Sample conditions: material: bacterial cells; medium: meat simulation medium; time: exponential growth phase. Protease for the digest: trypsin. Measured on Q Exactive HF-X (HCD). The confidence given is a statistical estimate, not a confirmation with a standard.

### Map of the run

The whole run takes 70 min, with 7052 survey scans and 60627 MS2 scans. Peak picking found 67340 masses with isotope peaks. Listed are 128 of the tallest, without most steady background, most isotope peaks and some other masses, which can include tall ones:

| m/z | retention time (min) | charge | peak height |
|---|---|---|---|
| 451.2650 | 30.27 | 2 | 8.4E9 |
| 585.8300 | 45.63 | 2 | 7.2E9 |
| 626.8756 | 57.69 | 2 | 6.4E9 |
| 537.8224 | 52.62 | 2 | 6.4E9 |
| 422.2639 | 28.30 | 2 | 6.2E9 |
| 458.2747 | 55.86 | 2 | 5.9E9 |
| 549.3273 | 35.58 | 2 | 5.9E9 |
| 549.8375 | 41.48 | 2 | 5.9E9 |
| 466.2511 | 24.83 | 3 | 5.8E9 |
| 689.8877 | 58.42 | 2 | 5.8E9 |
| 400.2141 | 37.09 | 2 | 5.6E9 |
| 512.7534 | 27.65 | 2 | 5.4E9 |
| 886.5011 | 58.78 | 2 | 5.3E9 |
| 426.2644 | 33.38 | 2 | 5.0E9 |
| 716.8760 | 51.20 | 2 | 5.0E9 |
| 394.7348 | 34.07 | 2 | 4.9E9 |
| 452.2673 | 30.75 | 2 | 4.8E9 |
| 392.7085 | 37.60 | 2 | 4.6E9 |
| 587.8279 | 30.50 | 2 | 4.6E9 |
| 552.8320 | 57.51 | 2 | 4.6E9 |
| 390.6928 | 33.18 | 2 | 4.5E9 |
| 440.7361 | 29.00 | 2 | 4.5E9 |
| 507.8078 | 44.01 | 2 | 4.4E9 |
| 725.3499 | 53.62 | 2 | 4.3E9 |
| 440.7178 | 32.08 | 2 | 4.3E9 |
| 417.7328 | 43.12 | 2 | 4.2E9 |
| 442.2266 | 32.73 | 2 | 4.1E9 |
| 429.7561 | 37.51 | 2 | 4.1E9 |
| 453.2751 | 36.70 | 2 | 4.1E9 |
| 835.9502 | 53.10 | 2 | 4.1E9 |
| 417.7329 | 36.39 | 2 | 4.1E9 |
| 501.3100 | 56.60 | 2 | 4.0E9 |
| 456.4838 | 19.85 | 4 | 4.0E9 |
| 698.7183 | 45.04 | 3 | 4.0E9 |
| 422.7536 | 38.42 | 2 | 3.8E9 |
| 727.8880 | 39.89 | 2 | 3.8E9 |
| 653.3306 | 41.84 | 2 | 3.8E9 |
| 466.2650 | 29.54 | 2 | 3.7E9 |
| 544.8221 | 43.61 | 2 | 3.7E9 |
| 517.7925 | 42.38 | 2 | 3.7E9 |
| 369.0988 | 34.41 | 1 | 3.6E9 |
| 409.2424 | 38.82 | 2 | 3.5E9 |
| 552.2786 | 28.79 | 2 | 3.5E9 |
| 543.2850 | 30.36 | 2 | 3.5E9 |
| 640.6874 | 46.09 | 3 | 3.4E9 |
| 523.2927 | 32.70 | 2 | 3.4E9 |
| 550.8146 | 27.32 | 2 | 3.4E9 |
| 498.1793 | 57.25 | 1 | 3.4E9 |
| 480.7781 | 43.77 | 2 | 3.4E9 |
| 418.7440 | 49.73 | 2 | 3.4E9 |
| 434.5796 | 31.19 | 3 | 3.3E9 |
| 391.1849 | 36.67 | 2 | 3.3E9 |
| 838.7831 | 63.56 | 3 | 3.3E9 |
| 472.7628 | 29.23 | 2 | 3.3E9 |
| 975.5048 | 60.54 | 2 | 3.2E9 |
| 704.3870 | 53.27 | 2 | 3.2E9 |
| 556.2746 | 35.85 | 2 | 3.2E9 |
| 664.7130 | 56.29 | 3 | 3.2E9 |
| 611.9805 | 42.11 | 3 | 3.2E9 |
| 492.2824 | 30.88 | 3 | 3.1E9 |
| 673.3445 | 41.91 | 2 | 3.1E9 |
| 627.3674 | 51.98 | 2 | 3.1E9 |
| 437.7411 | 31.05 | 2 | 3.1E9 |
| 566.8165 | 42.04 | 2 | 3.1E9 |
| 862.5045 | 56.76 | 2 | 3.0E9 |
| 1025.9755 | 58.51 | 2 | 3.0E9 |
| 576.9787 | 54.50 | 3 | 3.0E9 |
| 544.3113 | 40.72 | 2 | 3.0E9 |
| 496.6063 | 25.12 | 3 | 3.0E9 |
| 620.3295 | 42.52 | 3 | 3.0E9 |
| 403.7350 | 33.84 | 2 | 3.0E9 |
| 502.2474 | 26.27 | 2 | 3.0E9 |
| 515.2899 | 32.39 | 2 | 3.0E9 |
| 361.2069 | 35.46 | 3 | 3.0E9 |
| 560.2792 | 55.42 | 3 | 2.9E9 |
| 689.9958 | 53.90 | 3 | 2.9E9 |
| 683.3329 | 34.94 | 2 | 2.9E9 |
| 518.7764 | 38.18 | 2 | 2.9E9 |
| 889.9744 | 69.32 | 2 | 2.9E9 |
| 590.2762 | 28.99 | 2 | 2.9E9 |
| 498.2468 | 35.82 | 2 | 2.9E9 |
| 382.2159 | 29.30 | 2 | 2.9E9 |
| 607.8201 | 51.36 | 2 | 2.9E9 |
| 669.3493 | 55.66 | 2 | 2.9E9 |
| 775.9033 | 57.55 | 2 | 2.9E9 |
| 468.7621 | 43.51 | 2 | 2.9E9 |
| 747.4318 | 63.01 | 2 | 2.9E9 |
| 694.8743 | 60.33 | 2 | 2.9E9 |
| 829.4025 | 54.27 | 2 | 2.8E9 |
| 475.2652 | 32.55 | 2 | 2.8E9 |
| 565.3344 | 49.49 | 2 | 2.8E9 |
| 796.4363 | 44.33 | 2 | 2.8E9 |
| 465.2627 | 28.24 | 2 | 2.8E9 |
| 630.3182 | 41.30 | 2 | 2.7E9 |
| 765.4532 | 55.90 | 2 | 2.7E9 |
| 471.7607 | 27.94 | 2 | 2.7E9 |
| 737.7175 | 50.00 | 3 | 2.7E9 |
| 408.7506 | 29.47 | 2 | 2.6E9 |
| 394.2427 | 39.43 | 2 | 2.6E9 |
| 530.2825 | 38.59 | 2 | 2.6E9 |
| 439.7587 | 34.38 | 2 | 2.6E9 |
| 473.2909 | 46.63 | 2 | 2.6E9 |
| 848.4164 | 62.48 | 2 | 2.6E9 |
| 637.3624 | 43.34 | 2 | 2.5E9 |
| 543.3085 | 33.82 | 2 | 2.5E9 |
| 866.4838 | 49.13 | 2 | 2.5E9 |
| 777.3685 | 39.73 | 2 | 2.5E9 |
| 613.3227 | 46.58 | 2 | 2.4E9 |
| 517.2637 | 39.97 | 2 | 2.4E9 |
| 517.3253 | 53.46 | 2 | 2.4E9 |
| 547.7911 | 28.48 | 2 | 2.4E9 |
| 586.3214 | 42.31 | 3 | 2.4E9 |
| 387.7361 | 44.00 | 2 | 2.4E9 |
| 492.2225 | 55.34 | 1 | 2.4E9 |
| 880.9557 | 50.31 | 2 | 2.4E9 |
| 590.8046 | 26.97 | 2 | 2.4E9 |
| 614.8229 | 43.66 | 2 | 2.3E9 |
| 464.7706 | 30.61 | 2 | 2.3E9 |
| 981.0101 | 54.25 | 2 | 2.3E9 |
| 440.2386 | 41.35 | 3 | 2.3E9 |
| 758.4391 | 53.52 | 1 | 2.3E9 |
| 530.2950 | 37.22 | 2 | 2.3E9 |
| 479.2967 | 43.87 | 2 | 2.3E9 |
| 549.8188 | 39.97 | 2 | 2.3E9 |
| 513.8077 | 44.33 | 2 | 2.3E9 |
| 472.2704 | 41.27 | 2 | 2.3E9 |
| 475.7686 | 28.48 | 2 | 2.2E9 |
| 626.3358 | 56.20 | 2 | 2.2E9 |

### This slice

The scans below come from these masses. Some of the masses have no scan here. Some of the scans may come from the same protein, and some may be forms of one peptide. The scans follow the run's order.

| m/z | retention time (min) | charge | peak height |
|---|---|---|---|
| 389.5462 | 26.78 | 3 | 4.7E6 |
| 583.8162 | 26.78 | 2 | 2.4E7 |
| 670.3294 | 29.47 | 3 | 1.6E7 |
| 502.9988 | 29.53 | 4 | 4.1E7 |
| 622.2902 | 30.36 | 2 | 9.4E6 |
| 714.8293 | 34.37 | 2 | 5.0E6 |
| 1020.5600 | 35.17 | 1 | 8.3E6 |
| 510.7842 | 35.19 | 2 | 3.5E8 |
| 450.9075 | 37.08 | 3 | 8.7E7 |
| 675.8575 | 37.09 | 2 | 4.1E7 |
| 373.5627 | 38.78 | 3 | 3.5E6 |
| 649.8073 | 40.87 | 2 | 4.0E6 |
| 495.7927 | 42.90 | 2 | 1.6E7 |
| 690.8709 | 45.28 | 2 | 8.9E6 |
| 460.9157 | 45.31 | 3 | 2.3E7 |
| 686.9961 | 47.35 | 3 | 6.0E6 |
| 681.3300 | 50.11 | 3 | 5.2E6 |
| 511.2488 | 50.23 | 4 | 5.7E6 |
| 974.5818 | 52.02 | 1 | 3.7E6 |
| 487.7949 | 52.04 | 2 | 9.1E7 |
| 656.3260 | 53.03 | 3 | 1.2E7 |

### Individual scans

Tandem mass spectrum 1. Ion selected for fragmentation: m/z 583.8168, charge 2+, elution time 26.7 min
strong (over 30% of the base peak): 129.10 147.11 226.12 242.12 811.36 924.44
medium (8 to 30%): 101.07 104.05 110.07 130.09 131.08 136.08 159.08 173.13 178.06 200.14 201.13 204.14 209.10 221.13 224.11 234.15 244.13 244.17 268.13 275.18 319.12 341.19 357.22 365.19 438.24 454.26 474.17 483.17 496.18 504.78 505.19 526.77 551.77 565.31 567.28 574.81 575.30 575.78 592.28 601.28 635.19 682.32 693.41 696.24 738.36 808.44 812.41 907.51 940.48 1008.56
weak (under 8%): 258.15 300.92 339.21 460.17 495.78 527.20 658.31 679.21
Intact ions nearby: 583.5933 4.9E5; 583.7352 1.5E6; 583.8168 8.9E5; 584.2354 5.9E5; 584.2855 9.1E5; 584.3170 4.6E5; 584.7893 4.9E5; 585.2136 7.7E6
Peptide matches:
- GTTVDKTVMSK (confidence 0.99)
Assigned peaks: 104.05 Imm-M; 129.10 y1-H2O; 130.09 y1-NH3; 131.08 a2; 147.11 y1; 159.08 b2; 234.15 y2; 242.12 b3-H2O; 341.19 b4-H2O; 365.19 y3; 454.26 y8²⁺; 495.78 y9-H2O²⁺; 504.78 y9²⁺; 565.31 y5; 574.81 precursor-H2O²⁺; 575.30 precursor-NH3²⁺; 693.41 y6; 808.44 y7; 907.51 y8; 1008.56 y9
Likely also present: DKIEDEYQK (2+), giving 244.13 b2; 275.18 y2; 357.22 b3; 567.28 y4; 682.32 y5; 811.36 y6; 924.44 y7

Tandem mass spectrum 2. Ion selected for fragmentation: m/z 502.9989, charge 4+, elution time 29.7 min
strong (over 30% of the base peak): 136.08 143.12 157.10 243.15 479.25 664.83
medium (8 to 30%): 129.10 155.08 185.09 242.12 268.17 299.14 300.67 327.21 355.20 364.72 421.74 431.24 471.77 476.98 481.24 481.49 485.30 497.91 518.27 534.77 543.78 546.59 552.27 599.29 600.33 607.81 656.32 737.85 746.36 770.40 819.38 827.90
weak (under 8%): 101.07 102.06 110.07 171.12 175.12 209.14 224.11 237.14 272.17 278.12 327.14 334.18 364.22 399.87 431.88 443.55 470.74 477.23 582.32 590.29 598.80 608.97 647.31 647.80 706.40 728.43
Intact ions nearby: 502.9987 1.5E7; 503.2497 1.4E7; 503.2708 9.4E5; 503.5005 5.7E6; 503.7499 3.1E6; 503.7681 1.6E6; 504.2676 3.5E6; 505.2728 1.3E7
Peptide matches:
- SPGIYYNQENDKN(+0.98)GRPR (confidence 0.99)
Assigned peaks: 101.07 Imm-Q; 102.06 Imm-E; 136.08 Imm-Y; 143.12 int. GI-CO; 155.08 int. PG; 157.10 a2; 171.12 int. GI; 175.12 y1; 185.09 b2; 224.11 b3-H2O; 242.12 b3; 243.15 y4²⁺; 268.17 int. PGI; 272.17 y2; 278.12 int. YN; 299.14 int. YY-CO; 300.67 y5²⁺; 327.14 int. YY; 327.21 a4; 334.18 int. GIY; 355.20 b4; 364.72 y6²⁺; 431.24 int. PGIY; 443.55 y11³⁺; 470.74 y8-NH3²⁺; 479.25 y8²⁺; 481.24 y16⁴⁺; 481.49 y16⁴⁺ 13C; 485.30 y4; 497.91 y12³⁺; 518.27 b5; 534.77 y9-H2O²⁺; 543.78 y9²⁺; 552.27 y13³⁺; 598.80 y10-H2O²⁺; 599.29 y10-NH3²⁺; 600.33 y5; 607.81 y10²⁺; 608.97 y15³⁺; 656.32 y11-NH3²⁺; 664.83 y11²⁺; 728.43 y6; 737.85 y12-NH3²⁺; 746.36 y12²⁺; 819.38 y13-NH3²⁺; 827.90 y13²⁺

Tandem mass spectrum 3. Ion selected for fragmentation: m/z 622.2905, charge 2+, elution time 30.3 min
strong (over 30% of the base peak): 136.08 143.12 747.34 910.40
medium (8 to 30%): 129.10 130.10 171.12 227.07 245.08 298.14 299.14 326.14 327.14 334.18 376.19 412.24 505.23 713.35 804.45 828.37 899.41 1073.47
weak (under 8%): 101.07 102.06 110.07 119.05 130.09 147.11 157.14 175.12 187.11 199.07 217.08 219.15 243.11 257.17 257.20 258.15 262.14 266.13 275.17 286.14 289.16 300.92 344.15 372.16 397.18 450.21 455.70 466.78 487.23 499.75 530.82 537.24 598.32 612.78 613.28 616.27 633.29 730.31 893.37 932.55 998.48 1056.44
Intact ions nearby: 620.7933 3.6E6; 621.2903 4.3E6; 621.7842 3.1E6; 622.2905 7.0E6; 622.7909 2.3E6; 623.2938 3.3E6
Peptide matches:
- GIYYNQENDK (confidence 0.99)
Assigned peaks: 101.07 Imm-Q; 102.06 Imm-E; 129.10 y1-H2O; 130.09 y1-NH3; 136.08 Imm-Y; 143.12 a2; 147.11 y1; 171.12 b2; 243.11 int. NQ; 262.14 y2; 299.14 int. YY-CO; 327.14 int. YY; 334.18 b3; 372.16 int. NQE; 376.19 y3; 455.70 y7²⁺; 505.23 y4; 537.24 y8²⁺; 613.28 precursor-H2O²⁺; 616.27 y5-NH3; 633.29 y5; 730.31 y6-NH3; 747.34 y6; 893.37 y7-NH3; 910.40 y7; 1056.44 y8-NH3; 1073.47 y8

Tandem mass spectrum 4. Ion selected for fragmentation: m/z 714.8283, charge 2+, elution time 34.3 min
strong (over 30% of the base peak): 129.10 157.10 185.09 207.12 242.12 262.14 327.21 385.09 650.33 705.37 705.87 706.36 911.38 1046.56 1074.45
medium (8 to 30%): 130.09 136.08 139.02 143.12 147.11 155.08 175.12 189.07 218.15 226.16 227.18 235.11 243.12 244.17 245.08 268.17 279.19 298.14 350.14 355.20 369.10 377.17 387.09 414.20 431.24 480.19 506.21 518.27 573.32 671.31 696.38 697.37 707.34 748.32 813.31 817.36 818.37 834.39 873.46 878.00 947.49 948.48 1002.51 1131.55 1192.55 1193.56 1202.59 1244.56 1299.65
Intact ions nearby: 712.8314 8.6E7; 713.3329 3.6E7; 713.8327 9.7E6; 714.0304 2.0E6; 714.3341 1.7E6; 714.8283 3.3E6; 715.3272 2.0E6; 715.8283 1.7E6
Compared with scan 2, this peptide measures about 580.32 Da lighter. Shared peaks include scan 2's b2, b3, b4 and b5.
Peptide matches:
- SPGIYYNQEN(+0.98)DK (confidence 0.99)
Assigned peaks: 129.10 y1-H2O; 130.09 y1-NH3; 136.08 Imm-Y; 147.11 y1; 157.10 a2; 185.09 b2; 242.12 b3; 262.14 y2; 268.17 int. PGI; 327.21 a4; 355.20 b4; 377.17 y3; 506.21 y4; 518.27 b5; 671.31 y11²⁺; 748.32 y6; 911.38 y7; 1074.45 y8; 1244.56 y10

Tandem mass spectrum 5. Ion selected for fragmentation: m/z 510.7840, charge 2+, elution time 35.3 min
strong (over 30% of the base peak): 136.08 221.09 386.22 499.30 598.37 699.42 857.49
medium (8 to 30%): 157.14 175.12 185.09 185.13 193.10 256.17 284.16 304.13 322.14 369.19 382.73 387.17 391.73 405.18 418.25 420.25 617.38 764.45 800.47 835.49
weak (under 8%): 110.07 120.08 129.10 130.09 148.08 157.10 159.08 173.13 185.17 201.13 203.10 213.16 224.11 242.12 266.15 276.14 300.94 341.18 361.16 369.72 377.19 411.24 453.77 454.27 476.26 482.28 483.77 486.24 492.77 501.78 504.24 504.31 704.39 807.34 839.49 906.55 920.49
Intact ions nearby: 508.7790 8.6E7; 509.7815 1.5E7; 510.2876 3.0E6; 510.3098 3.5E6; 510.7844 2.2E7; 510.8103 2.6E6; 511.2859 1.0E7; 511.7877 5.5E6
Peptide matches:
- YGTTVIPNR (confidence 0.99)
Assigned peaks: 136.08 Imm-Y; 159.08 int. GT; 173.13 int. TV-CO; 175.12 y1; 185.09 int. TT-H2O; 185.17 int. VI-CO; 193.10 a2; 201.13 int. TV; 203.10 int. TT; 213.16 int. VI; 221.09 b2; 304.13 b3-H2O; 322.14 b3; 369.19 y3-NH3; 386.22 y3; 391.73 y7-H2O²⁺; 405.18 b4-H2O; 420.25 y8-H2O²⁺; 482.28 y4-NH3; 499.30 y4; 501.78 precursor-H2O²⁺; 598.37 y5; 699.42 y6; 800.47 y7; 839.49 y8-H2O; 857.49 y8

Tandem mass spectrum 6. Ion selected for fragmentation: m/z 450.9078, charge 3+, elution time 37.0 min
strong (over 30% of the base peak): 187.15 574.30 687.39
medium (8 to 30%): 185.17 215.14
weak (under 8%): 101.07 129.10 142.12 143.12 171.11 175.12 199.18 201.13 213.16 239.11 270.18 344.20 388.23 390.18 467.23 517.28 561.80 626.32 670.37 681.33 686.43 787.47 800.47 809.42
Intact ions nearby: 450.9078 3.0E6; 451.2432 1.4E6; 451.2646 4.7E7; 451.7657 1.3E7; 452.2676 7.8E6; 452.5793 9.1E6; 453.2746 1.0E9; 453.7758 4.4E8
Peptide matches:
- VEEALKDVYER (confidence 0.90)
Assigned peaks: 175.12 y1; 201.13 a2; 467.23 y3; 561.80 y9²⁺; 626.32 y10²⁺; 681.33 y5; 809.42 y6

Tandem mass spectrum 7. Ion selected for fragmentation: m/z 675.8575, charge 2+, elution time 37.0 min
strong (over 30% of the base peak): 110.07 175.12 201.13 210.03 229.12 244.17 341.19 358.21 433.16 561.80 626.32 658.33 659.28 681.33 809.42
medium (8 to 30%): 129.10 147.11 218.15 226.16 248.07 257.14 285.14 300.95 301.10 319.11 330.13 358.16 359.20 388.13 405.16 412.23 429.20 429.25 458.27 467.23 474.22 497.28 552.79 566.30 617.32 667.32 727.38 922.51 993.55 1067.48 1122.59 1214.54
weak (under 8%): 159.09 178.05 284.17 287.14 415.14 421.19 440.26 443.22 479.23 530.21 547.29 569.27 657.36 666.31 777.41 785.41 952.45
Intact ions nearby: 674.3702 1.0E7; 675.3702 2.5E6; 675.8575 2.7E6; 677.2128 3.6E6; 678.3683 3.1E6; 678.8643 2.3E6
Same neutral mass as scan 6, in a different charge state and at about the same time. Recurring here: that scan's y1, y3, y5, y6, y9²⁺ and y10²⁺.
Peptide matches:
- VEEALKDVYER (confidence 0.99)
Assigned peaks: 175.12 y1; 201.13 a2; 229.12 b2; 287.14 y2-NH3; 330.13 int. EEA; 358.16 b3; 443.22 int. EEAL; 467.23 y3; 497.28 y8²⁺; 552.79 y9-H2O²⁺; 561.80 y9²⁺; 566.30 y4; 617.32 y10-H2O²⁺; 626.32 y10²⁺; 681.33 y5; 785.41 b7; 809.42 y6; 922.51 y7; 993.55 y8; 1122.59 y9

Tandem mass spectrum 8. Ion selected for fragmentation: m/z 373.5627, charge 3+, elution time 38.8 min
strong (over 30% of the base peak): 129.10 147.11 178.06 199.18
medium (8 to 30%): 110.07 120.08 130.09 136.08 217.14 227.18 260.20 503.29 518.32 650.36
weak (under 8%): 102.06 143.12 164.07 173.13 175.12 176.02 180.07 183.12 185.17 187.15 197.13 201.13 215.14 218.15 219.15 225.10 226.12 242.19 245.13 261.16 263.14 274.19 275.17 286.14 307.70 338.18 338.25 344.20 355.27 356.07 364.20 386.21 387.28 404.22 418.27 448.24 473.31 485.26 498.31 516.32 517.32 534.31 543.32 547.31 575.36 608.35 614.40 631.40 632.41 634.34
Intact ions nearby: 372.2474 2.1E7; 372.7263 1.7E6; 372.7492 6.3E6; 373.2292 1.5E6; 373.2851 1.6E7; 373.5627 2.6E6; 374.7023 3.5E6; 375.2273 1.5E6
Peptide matches: not identified

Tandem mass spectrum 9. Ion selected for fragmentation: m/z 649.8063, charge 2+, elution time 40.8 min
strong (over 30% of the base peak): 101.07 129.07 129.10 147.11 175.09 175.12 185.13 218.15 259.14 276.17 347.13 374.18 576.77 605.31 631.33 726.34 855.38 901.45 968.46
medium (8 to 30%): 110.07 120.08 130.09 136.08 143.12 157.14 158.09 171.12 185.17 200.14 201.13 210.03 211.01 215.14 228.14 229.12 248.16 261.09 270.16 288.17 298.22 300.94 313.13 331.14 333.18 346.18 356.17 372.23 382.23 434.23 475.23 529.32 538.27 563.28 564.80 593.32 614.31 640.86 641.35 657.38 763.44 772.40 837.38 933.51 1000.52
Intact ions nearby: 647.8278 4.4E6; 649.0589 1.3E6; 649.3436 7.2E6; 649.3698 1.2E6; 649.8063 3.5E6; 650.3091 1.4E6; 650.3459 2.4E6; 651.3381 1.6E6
Peptide matches:
- GAW(+15.99)LEYETDAK (confidence 0.90)
Assigned peaks: 101.07 a2; 129.07 b2; 129.10 y1-H2O; 130.09 y1-NH3; 136.08 Imm-Y; 147.11 y1; 200.14 y2-H2O; 201.13 y2-NH3; 218.15 y2; 313.13 b3-H2O; 331.14 b3; 333.18 y3; 434.23 y4; 563.28 y5; 576.77 y9-H2O²⁺; 726.34 y6; 837.38 y7-H2O; 855.38 y7; 968.46 y8

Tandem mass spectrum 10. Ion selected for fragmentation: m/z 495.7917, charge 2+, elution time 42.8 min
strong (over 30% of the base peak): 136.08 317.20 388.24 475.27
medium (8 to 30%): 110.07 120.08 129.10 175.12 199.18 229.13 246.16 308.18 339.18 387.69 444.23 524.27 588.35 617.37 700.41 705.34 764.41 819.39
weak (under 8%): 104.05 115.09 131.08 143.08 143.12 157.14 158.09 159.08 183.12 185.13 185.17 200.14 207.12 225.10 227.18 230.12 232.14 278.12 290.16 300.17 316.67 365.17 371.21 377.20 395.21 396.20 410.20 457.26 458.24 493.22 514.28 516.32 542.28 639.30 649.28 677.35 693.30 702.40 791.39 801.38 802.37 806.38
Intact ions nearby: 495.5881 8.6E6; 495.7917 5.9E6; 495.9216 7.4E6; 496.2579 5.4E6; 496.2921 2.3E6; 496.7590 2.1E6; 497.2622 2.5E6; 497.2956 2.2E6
Peptide matches:
- LLM(+15.99)TELVR (confidence 0.90)
Assigned peaks: 104.05 Imm-M; 158.09 y1-NH3; 175.12 y1; 199.18 a2; 227.18 b2; 457.26 b4-H2O; 475.27 b4; 516.32 y4; 617.37 y5; 700.41 y6-CH4SO; 764.41 y6

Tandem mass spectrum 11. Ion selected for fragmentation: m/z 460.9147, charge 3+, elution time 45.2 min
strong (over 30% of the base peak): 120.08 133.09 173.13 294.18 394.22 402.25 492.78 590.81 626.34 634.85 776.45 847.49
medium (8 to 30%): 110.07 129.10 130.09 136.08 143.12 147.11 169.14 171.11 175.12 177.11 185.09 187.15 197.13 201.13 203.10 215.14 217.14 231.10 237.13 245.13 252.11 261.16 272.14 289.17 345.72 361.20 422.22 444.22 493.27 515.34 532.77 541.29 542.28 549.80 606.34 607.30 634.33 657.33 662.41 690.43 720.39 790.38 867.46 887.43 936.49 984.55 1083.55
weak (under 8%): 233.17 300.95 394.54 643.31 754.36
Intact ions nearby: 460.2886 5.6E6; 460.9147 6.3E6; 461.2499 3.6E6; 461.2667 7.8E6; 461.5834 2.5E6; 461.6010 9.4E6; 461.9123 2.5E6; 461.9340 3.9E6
Peptide matches:
- LSPFLEREDFK (confidence 0.99)
Assigned peaks: 120.08 Imm-F; 129.10 y1-H2O; 130.09 y1-NH3; 147.11 y1; 173.13 a2; 201.13 b2; 294.18 y2; 542.28 y8²⁺; 590.81 y9²⁺; 634.33 y10²⁺; 936.49 y7; 1083.55 y8
Likely also present: IGINHANFLINR (3+), giving 171.11 b2; 175.12 y1; 289.17 y2; 402.25 y3; 515.34 y4; 606.34 b6; 662.41 y5; 720.39 b7; 776.45 y6; 847.49 y7; 867.46 b8; 984.55 y8

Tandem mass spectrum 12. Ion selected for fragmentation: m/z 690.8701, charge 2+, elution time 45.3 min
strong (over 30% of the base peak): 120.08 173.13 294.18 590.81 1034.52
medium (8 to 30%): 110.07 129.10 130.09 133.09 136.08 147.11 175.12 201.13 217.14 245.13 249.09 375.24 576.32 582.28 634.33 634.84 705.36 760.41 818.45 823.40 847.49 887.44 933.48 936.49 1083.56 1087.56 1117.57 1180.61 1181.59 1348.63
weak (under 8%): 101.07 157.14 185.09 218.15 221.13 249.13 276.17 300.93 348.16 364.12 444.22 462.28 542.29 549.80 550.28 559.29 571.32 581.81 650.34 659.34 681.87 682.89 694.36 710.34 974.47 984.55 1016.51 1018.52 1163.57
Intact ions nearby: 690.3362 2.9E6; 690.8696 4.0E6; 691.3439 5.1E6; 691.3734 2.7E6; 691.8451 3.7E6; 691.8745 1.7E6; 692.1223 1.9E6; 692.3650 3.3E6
The same neutral mass as scan 11, in a different charge state and at about the same time. The peaks in common include scan 11's b2, y1, y2, y7, y8, y8²⁺, y9²⁺ and y10²⁺.
Peptide matches:
- LSPFLEREDFK (confidence 0.99)
Assigned peaks: 120.08 Imm-F; 129.10 y1-H2O; 130.09 y1-NH3; 147.11 y1; 173.13 a2; 185.09 int. SP; 201.13 b2; 217.14 int. PF-CO; 245.13 int. PF; 276.17 y2-H2O; 294.18 y2; 542.29 y8²⁺; 581.81 y9-H2O²⁺; 590.81 y9²⁺; 634.33 y10²⁺; 681.87 precursor-H2O²⁺; 694.36 y5; 823.40 y6; 936.49 y7; 1083.56 y8; 1087.56 b9; 1180.61 y9
Likely also present: SLM(+15.99)TDLENSSLR (2+), giving 175.12 y1; 348.16 b3; 375.24 y3; 462.28 y4; 576.32 y5; 705.36 y6; 818.45 y7; 933.48 y8; 1034.52 y9

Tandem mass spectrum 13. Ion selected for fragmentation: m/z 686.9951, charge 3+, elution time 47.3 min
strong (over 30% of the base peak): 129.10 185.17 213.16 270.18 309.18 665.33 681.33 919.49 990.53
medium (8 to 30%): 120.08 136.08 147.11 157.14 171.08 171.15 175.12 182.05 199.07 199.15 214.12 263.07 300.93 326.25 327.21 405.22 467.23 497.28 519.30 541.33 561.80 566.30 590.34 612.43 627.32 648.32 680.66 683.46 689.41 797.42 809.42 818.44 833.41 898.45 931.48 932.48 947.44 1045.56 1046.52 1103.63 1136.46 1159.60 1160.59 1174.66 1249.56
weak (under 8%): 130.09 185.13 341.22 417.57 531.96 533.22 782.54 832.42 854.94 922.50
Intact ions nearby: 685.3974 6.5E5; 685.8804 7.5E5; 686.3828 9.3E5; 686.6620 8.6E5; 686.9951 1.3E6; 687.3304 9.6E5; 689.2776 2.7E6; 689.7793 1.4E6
Peptide matches:
- DM(+15.99)SDSRVEEALKDVYER at M+1 (confidence 0.99)
Assigned peaks: 136.08 Imm-Y; 175.12 y1; 199.07 b2-CH4SO; 263.07 b2; 405.22 y6²⁺; 467.23 y3; 497.28 y8²⁺; 533.22 b9²⁺; 561.80 y9²⁺; 566.30 y4; 648.32 y16³⁺; 665.33 precursor-CH4SO³⁺; 680.66 precursor-H2O³⁺; 681.33 y5; 797.42 y13²⁺; 809.42 y6; 854.94 y14²⁺; 898.45 y15²⁺; 922.50 y7; 1136.46 b10; 1249.56 b11

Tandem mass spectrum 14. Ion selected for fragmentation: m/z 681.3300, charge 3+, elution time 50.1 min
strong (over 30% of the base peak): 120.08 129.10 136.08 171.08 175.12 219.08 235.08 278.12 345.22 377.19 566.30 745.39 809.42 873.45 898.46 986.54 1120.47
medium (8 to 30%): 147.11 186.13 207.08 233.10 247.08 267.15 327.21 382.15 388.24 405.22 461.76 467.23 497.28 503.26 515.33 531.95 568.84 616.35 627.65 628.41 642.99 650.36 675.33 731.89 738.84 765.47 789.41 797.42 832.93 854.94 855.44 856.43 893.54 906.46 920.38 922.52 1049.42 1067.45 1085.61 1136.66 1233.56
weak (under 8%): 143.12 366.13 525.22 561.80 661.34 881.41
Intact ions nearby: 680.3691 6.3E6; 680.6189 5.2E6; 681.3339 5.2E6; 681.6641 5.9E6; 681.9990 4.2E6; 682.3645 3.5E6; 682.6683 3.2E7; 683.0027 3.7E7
Relative to scan 6, this peptide measures about 691.27 Da heavier. Shared peaks include scan 6's y1, y3, y6 and y9²⁺.
Peptide matches:
- DMSDSRVEEALKDVYER (confidence 0.99)
Assigned peaks: 136.08 Imm-Y; 175.12 y1; 219.08 a2; 247.08 b2; 405.22 y6²⁺; 461.76 y7²⁺; 467.23 y3; 497.28 y8²⁺; 525.22 b9²⁺; 561.80 y9²⁺; 566.30 y4; 642.99 y16³⁺; 675.33 precursor-H2O³⁺; 738.84 b13²⁺; 745.39 y12-NH3²⁺; 797.42 y13²⁺; 809.42 y6; 854.94 y14²⁺; 855.44 y14²⁺ 13C; 898.46 y15²⁺; 920.38 b8; 1120.47 b10; 1233.56 b11

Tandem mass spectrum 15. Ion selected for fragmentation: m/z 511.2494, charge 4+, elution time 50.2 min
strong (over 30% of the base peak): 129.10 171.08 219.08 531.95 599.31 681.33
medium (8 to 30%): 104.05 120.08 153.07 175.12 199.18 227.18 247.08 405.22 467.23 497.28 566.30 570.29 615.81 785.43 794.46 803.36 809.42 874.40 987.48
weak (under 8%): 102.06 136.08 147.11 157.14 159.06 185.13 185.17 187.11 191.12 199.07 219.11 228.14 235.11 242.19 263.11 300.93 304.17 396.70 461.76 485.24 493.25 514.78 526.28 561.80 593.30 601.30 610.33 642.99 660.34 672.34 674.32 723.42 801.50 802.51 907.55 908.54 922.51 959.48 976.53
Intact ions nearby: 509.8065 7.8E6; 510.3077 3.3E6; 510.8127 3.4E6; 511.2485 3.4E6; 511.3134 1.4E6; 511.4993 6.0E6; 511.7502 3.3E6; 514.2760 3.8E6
The same neutral mass as scan 14, at another charge and at about the same time. Shared peaks include that scan's y3, y4, y6, y6²⁺, y7²⁺, y8²⁺, y9²⁺ and y16³⁺.
Peptide matches:
- DMSDSRVEEALKDVYER (confidence 0.99)
Assigned peaks: 102.06 Imm-E; 104.05 Imm-M; 136.08 Imm-Y; 157.14 int. AL-CO; 175.12 y1; 185.13 int. AL; 219.08 a2; 242.19 int. LK; 247.08 b2; 304.17 y2; 396.70 y6-NH3²⁺; 405.22 y6²⁺; 461.76 y7²⁺; 467.23 y3; 497.28 y8²⁺; 531.95 y13³⁺; 561.80 y9²⁺; 566.30 y4; 570.29 y14³⁺; 599.31 y15³⁺; 642.99 y16³⁺; 681.33 y5; 809.42 y6; 922.51 y7

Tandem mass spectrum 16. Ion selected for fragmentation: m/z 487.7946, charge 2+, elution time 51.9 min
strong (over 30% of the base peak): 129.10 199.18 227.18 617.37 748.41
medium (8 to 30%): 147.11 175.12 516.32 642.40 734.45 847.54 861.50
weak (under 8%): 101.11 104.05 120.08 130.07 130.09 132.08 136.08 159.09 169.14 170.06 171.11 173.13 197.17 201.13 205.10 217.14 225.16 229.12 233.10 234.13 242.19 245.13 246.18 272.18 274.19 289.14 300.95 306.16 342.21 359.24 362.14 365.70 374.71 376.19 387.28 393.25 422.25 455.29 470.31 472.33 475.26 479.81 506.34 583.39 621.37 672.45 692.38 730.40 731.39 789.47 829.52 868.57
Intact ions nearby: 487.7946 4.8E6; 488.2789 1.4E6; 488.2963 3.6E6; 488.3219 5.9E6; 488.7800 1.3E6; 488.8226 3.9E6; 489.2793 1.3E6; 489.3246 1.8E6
Relative to scan 10, this peptide measures about 15.99 Da lighter. Shared peaks include that scan's b2, y1, y4 and y5. Moved by the same mass: that scan's y6 to 748.41.
Peptide matches:
- LLMTELVR (confidence 0.99)
Assigned peaks: 104.05 Imm-M; 175.12 y1; 199.18 a2; 205.10 int. MT-CO; 217.14 int. LM-CO; 227.18 b2; 233.10 int. MT; 245.13 int. LM; 274.19 y2; 342.21 int. ELV; 362.14 int. MTE; 365.70 y6-H2O²⁺; 374.71 y6²⁺; 387.28 y3; 422.25 y7-H2O²⁺; 516.32 y4; 617.37 y5; 730.40 y6-H2O; 731.39 y6-NH3; 748.41 y6; 861.50 y7
Likely also present: KLIDLFVK (2+), giving 147.11 y1; 242.19 b2; 246.18 y2; 393.25 y3; 506.34 y4; 583.39 b5; 621.37 y5; 734.45 y6; 829.52 b7; 847.54 y7

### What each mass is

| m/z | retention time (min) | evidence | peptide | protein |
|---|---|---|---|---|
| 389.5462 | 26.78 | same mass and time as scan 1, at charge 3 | GTTVDKTVMSK | rpoB |
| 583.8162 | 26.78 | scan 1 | GTTVDKTVMSK | rpoB |
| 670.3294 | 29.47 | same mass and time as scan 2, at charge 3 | SPGIYYNQENDKN(+0.98)GRPR | rpoB |
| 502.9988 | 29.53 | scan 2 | SPGIYYNQENDKN(+0.98)GRPR | rpoB |
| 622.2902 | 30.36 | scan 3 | GIYYNQENDK | rpoB |
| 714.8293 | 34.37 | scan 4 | SPGIYYNQEN(+0.98)DK | rpoB |
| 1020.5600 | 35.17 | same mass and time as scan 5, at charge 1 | YGTTVIPNR | rpoB |
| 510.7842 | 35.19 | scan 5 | YGTTVIPNR | rpoB |
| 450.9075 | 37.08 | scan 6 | VEEALKDVYER | rpoB |
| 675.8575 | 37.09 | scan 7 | VEEALKDVYER | rpoB |
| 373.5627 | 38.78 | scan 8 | unlabelled | - |
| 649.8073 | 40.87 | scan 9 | GAW(+15.99)LEYETDAK | rpoB |
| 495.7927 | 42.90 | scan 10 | LLM(+15.99)TELVR | rpoB |
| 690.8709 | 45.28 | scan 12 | LSPFLEREDFK | rpoB |
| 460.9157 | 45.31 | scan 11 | LSPFLEREDFK | rpoB |
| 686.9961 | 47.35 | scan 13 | DM(+15.99)SDSRVEEALKDVYER at M+1 | rpoB |
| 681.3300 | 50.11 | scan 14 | DMSDSRVEEALKDVYER | rpoB |
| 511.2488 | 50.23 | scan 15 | DMSDSRVEEALKDVYER | rpoB |
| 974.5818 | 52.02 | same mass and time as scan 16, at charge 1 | LLMTELVR | rpoB |
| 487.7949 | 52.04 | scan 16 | LLMTELVR | rpoB |
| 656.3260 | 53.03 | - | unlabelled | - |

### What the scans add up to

- Scans 1, 2, 3, 4, 5, 6, 7, 9, 10, 11, 12, 13, 14, 15 and 16: 10 peptides of DNA-directed RNA polymerase subunit beta (rpoB, A0AB35G0Y6). These scans cover residues 141-177, 190-197, 229-245 and 313-334 of its 1204 residues.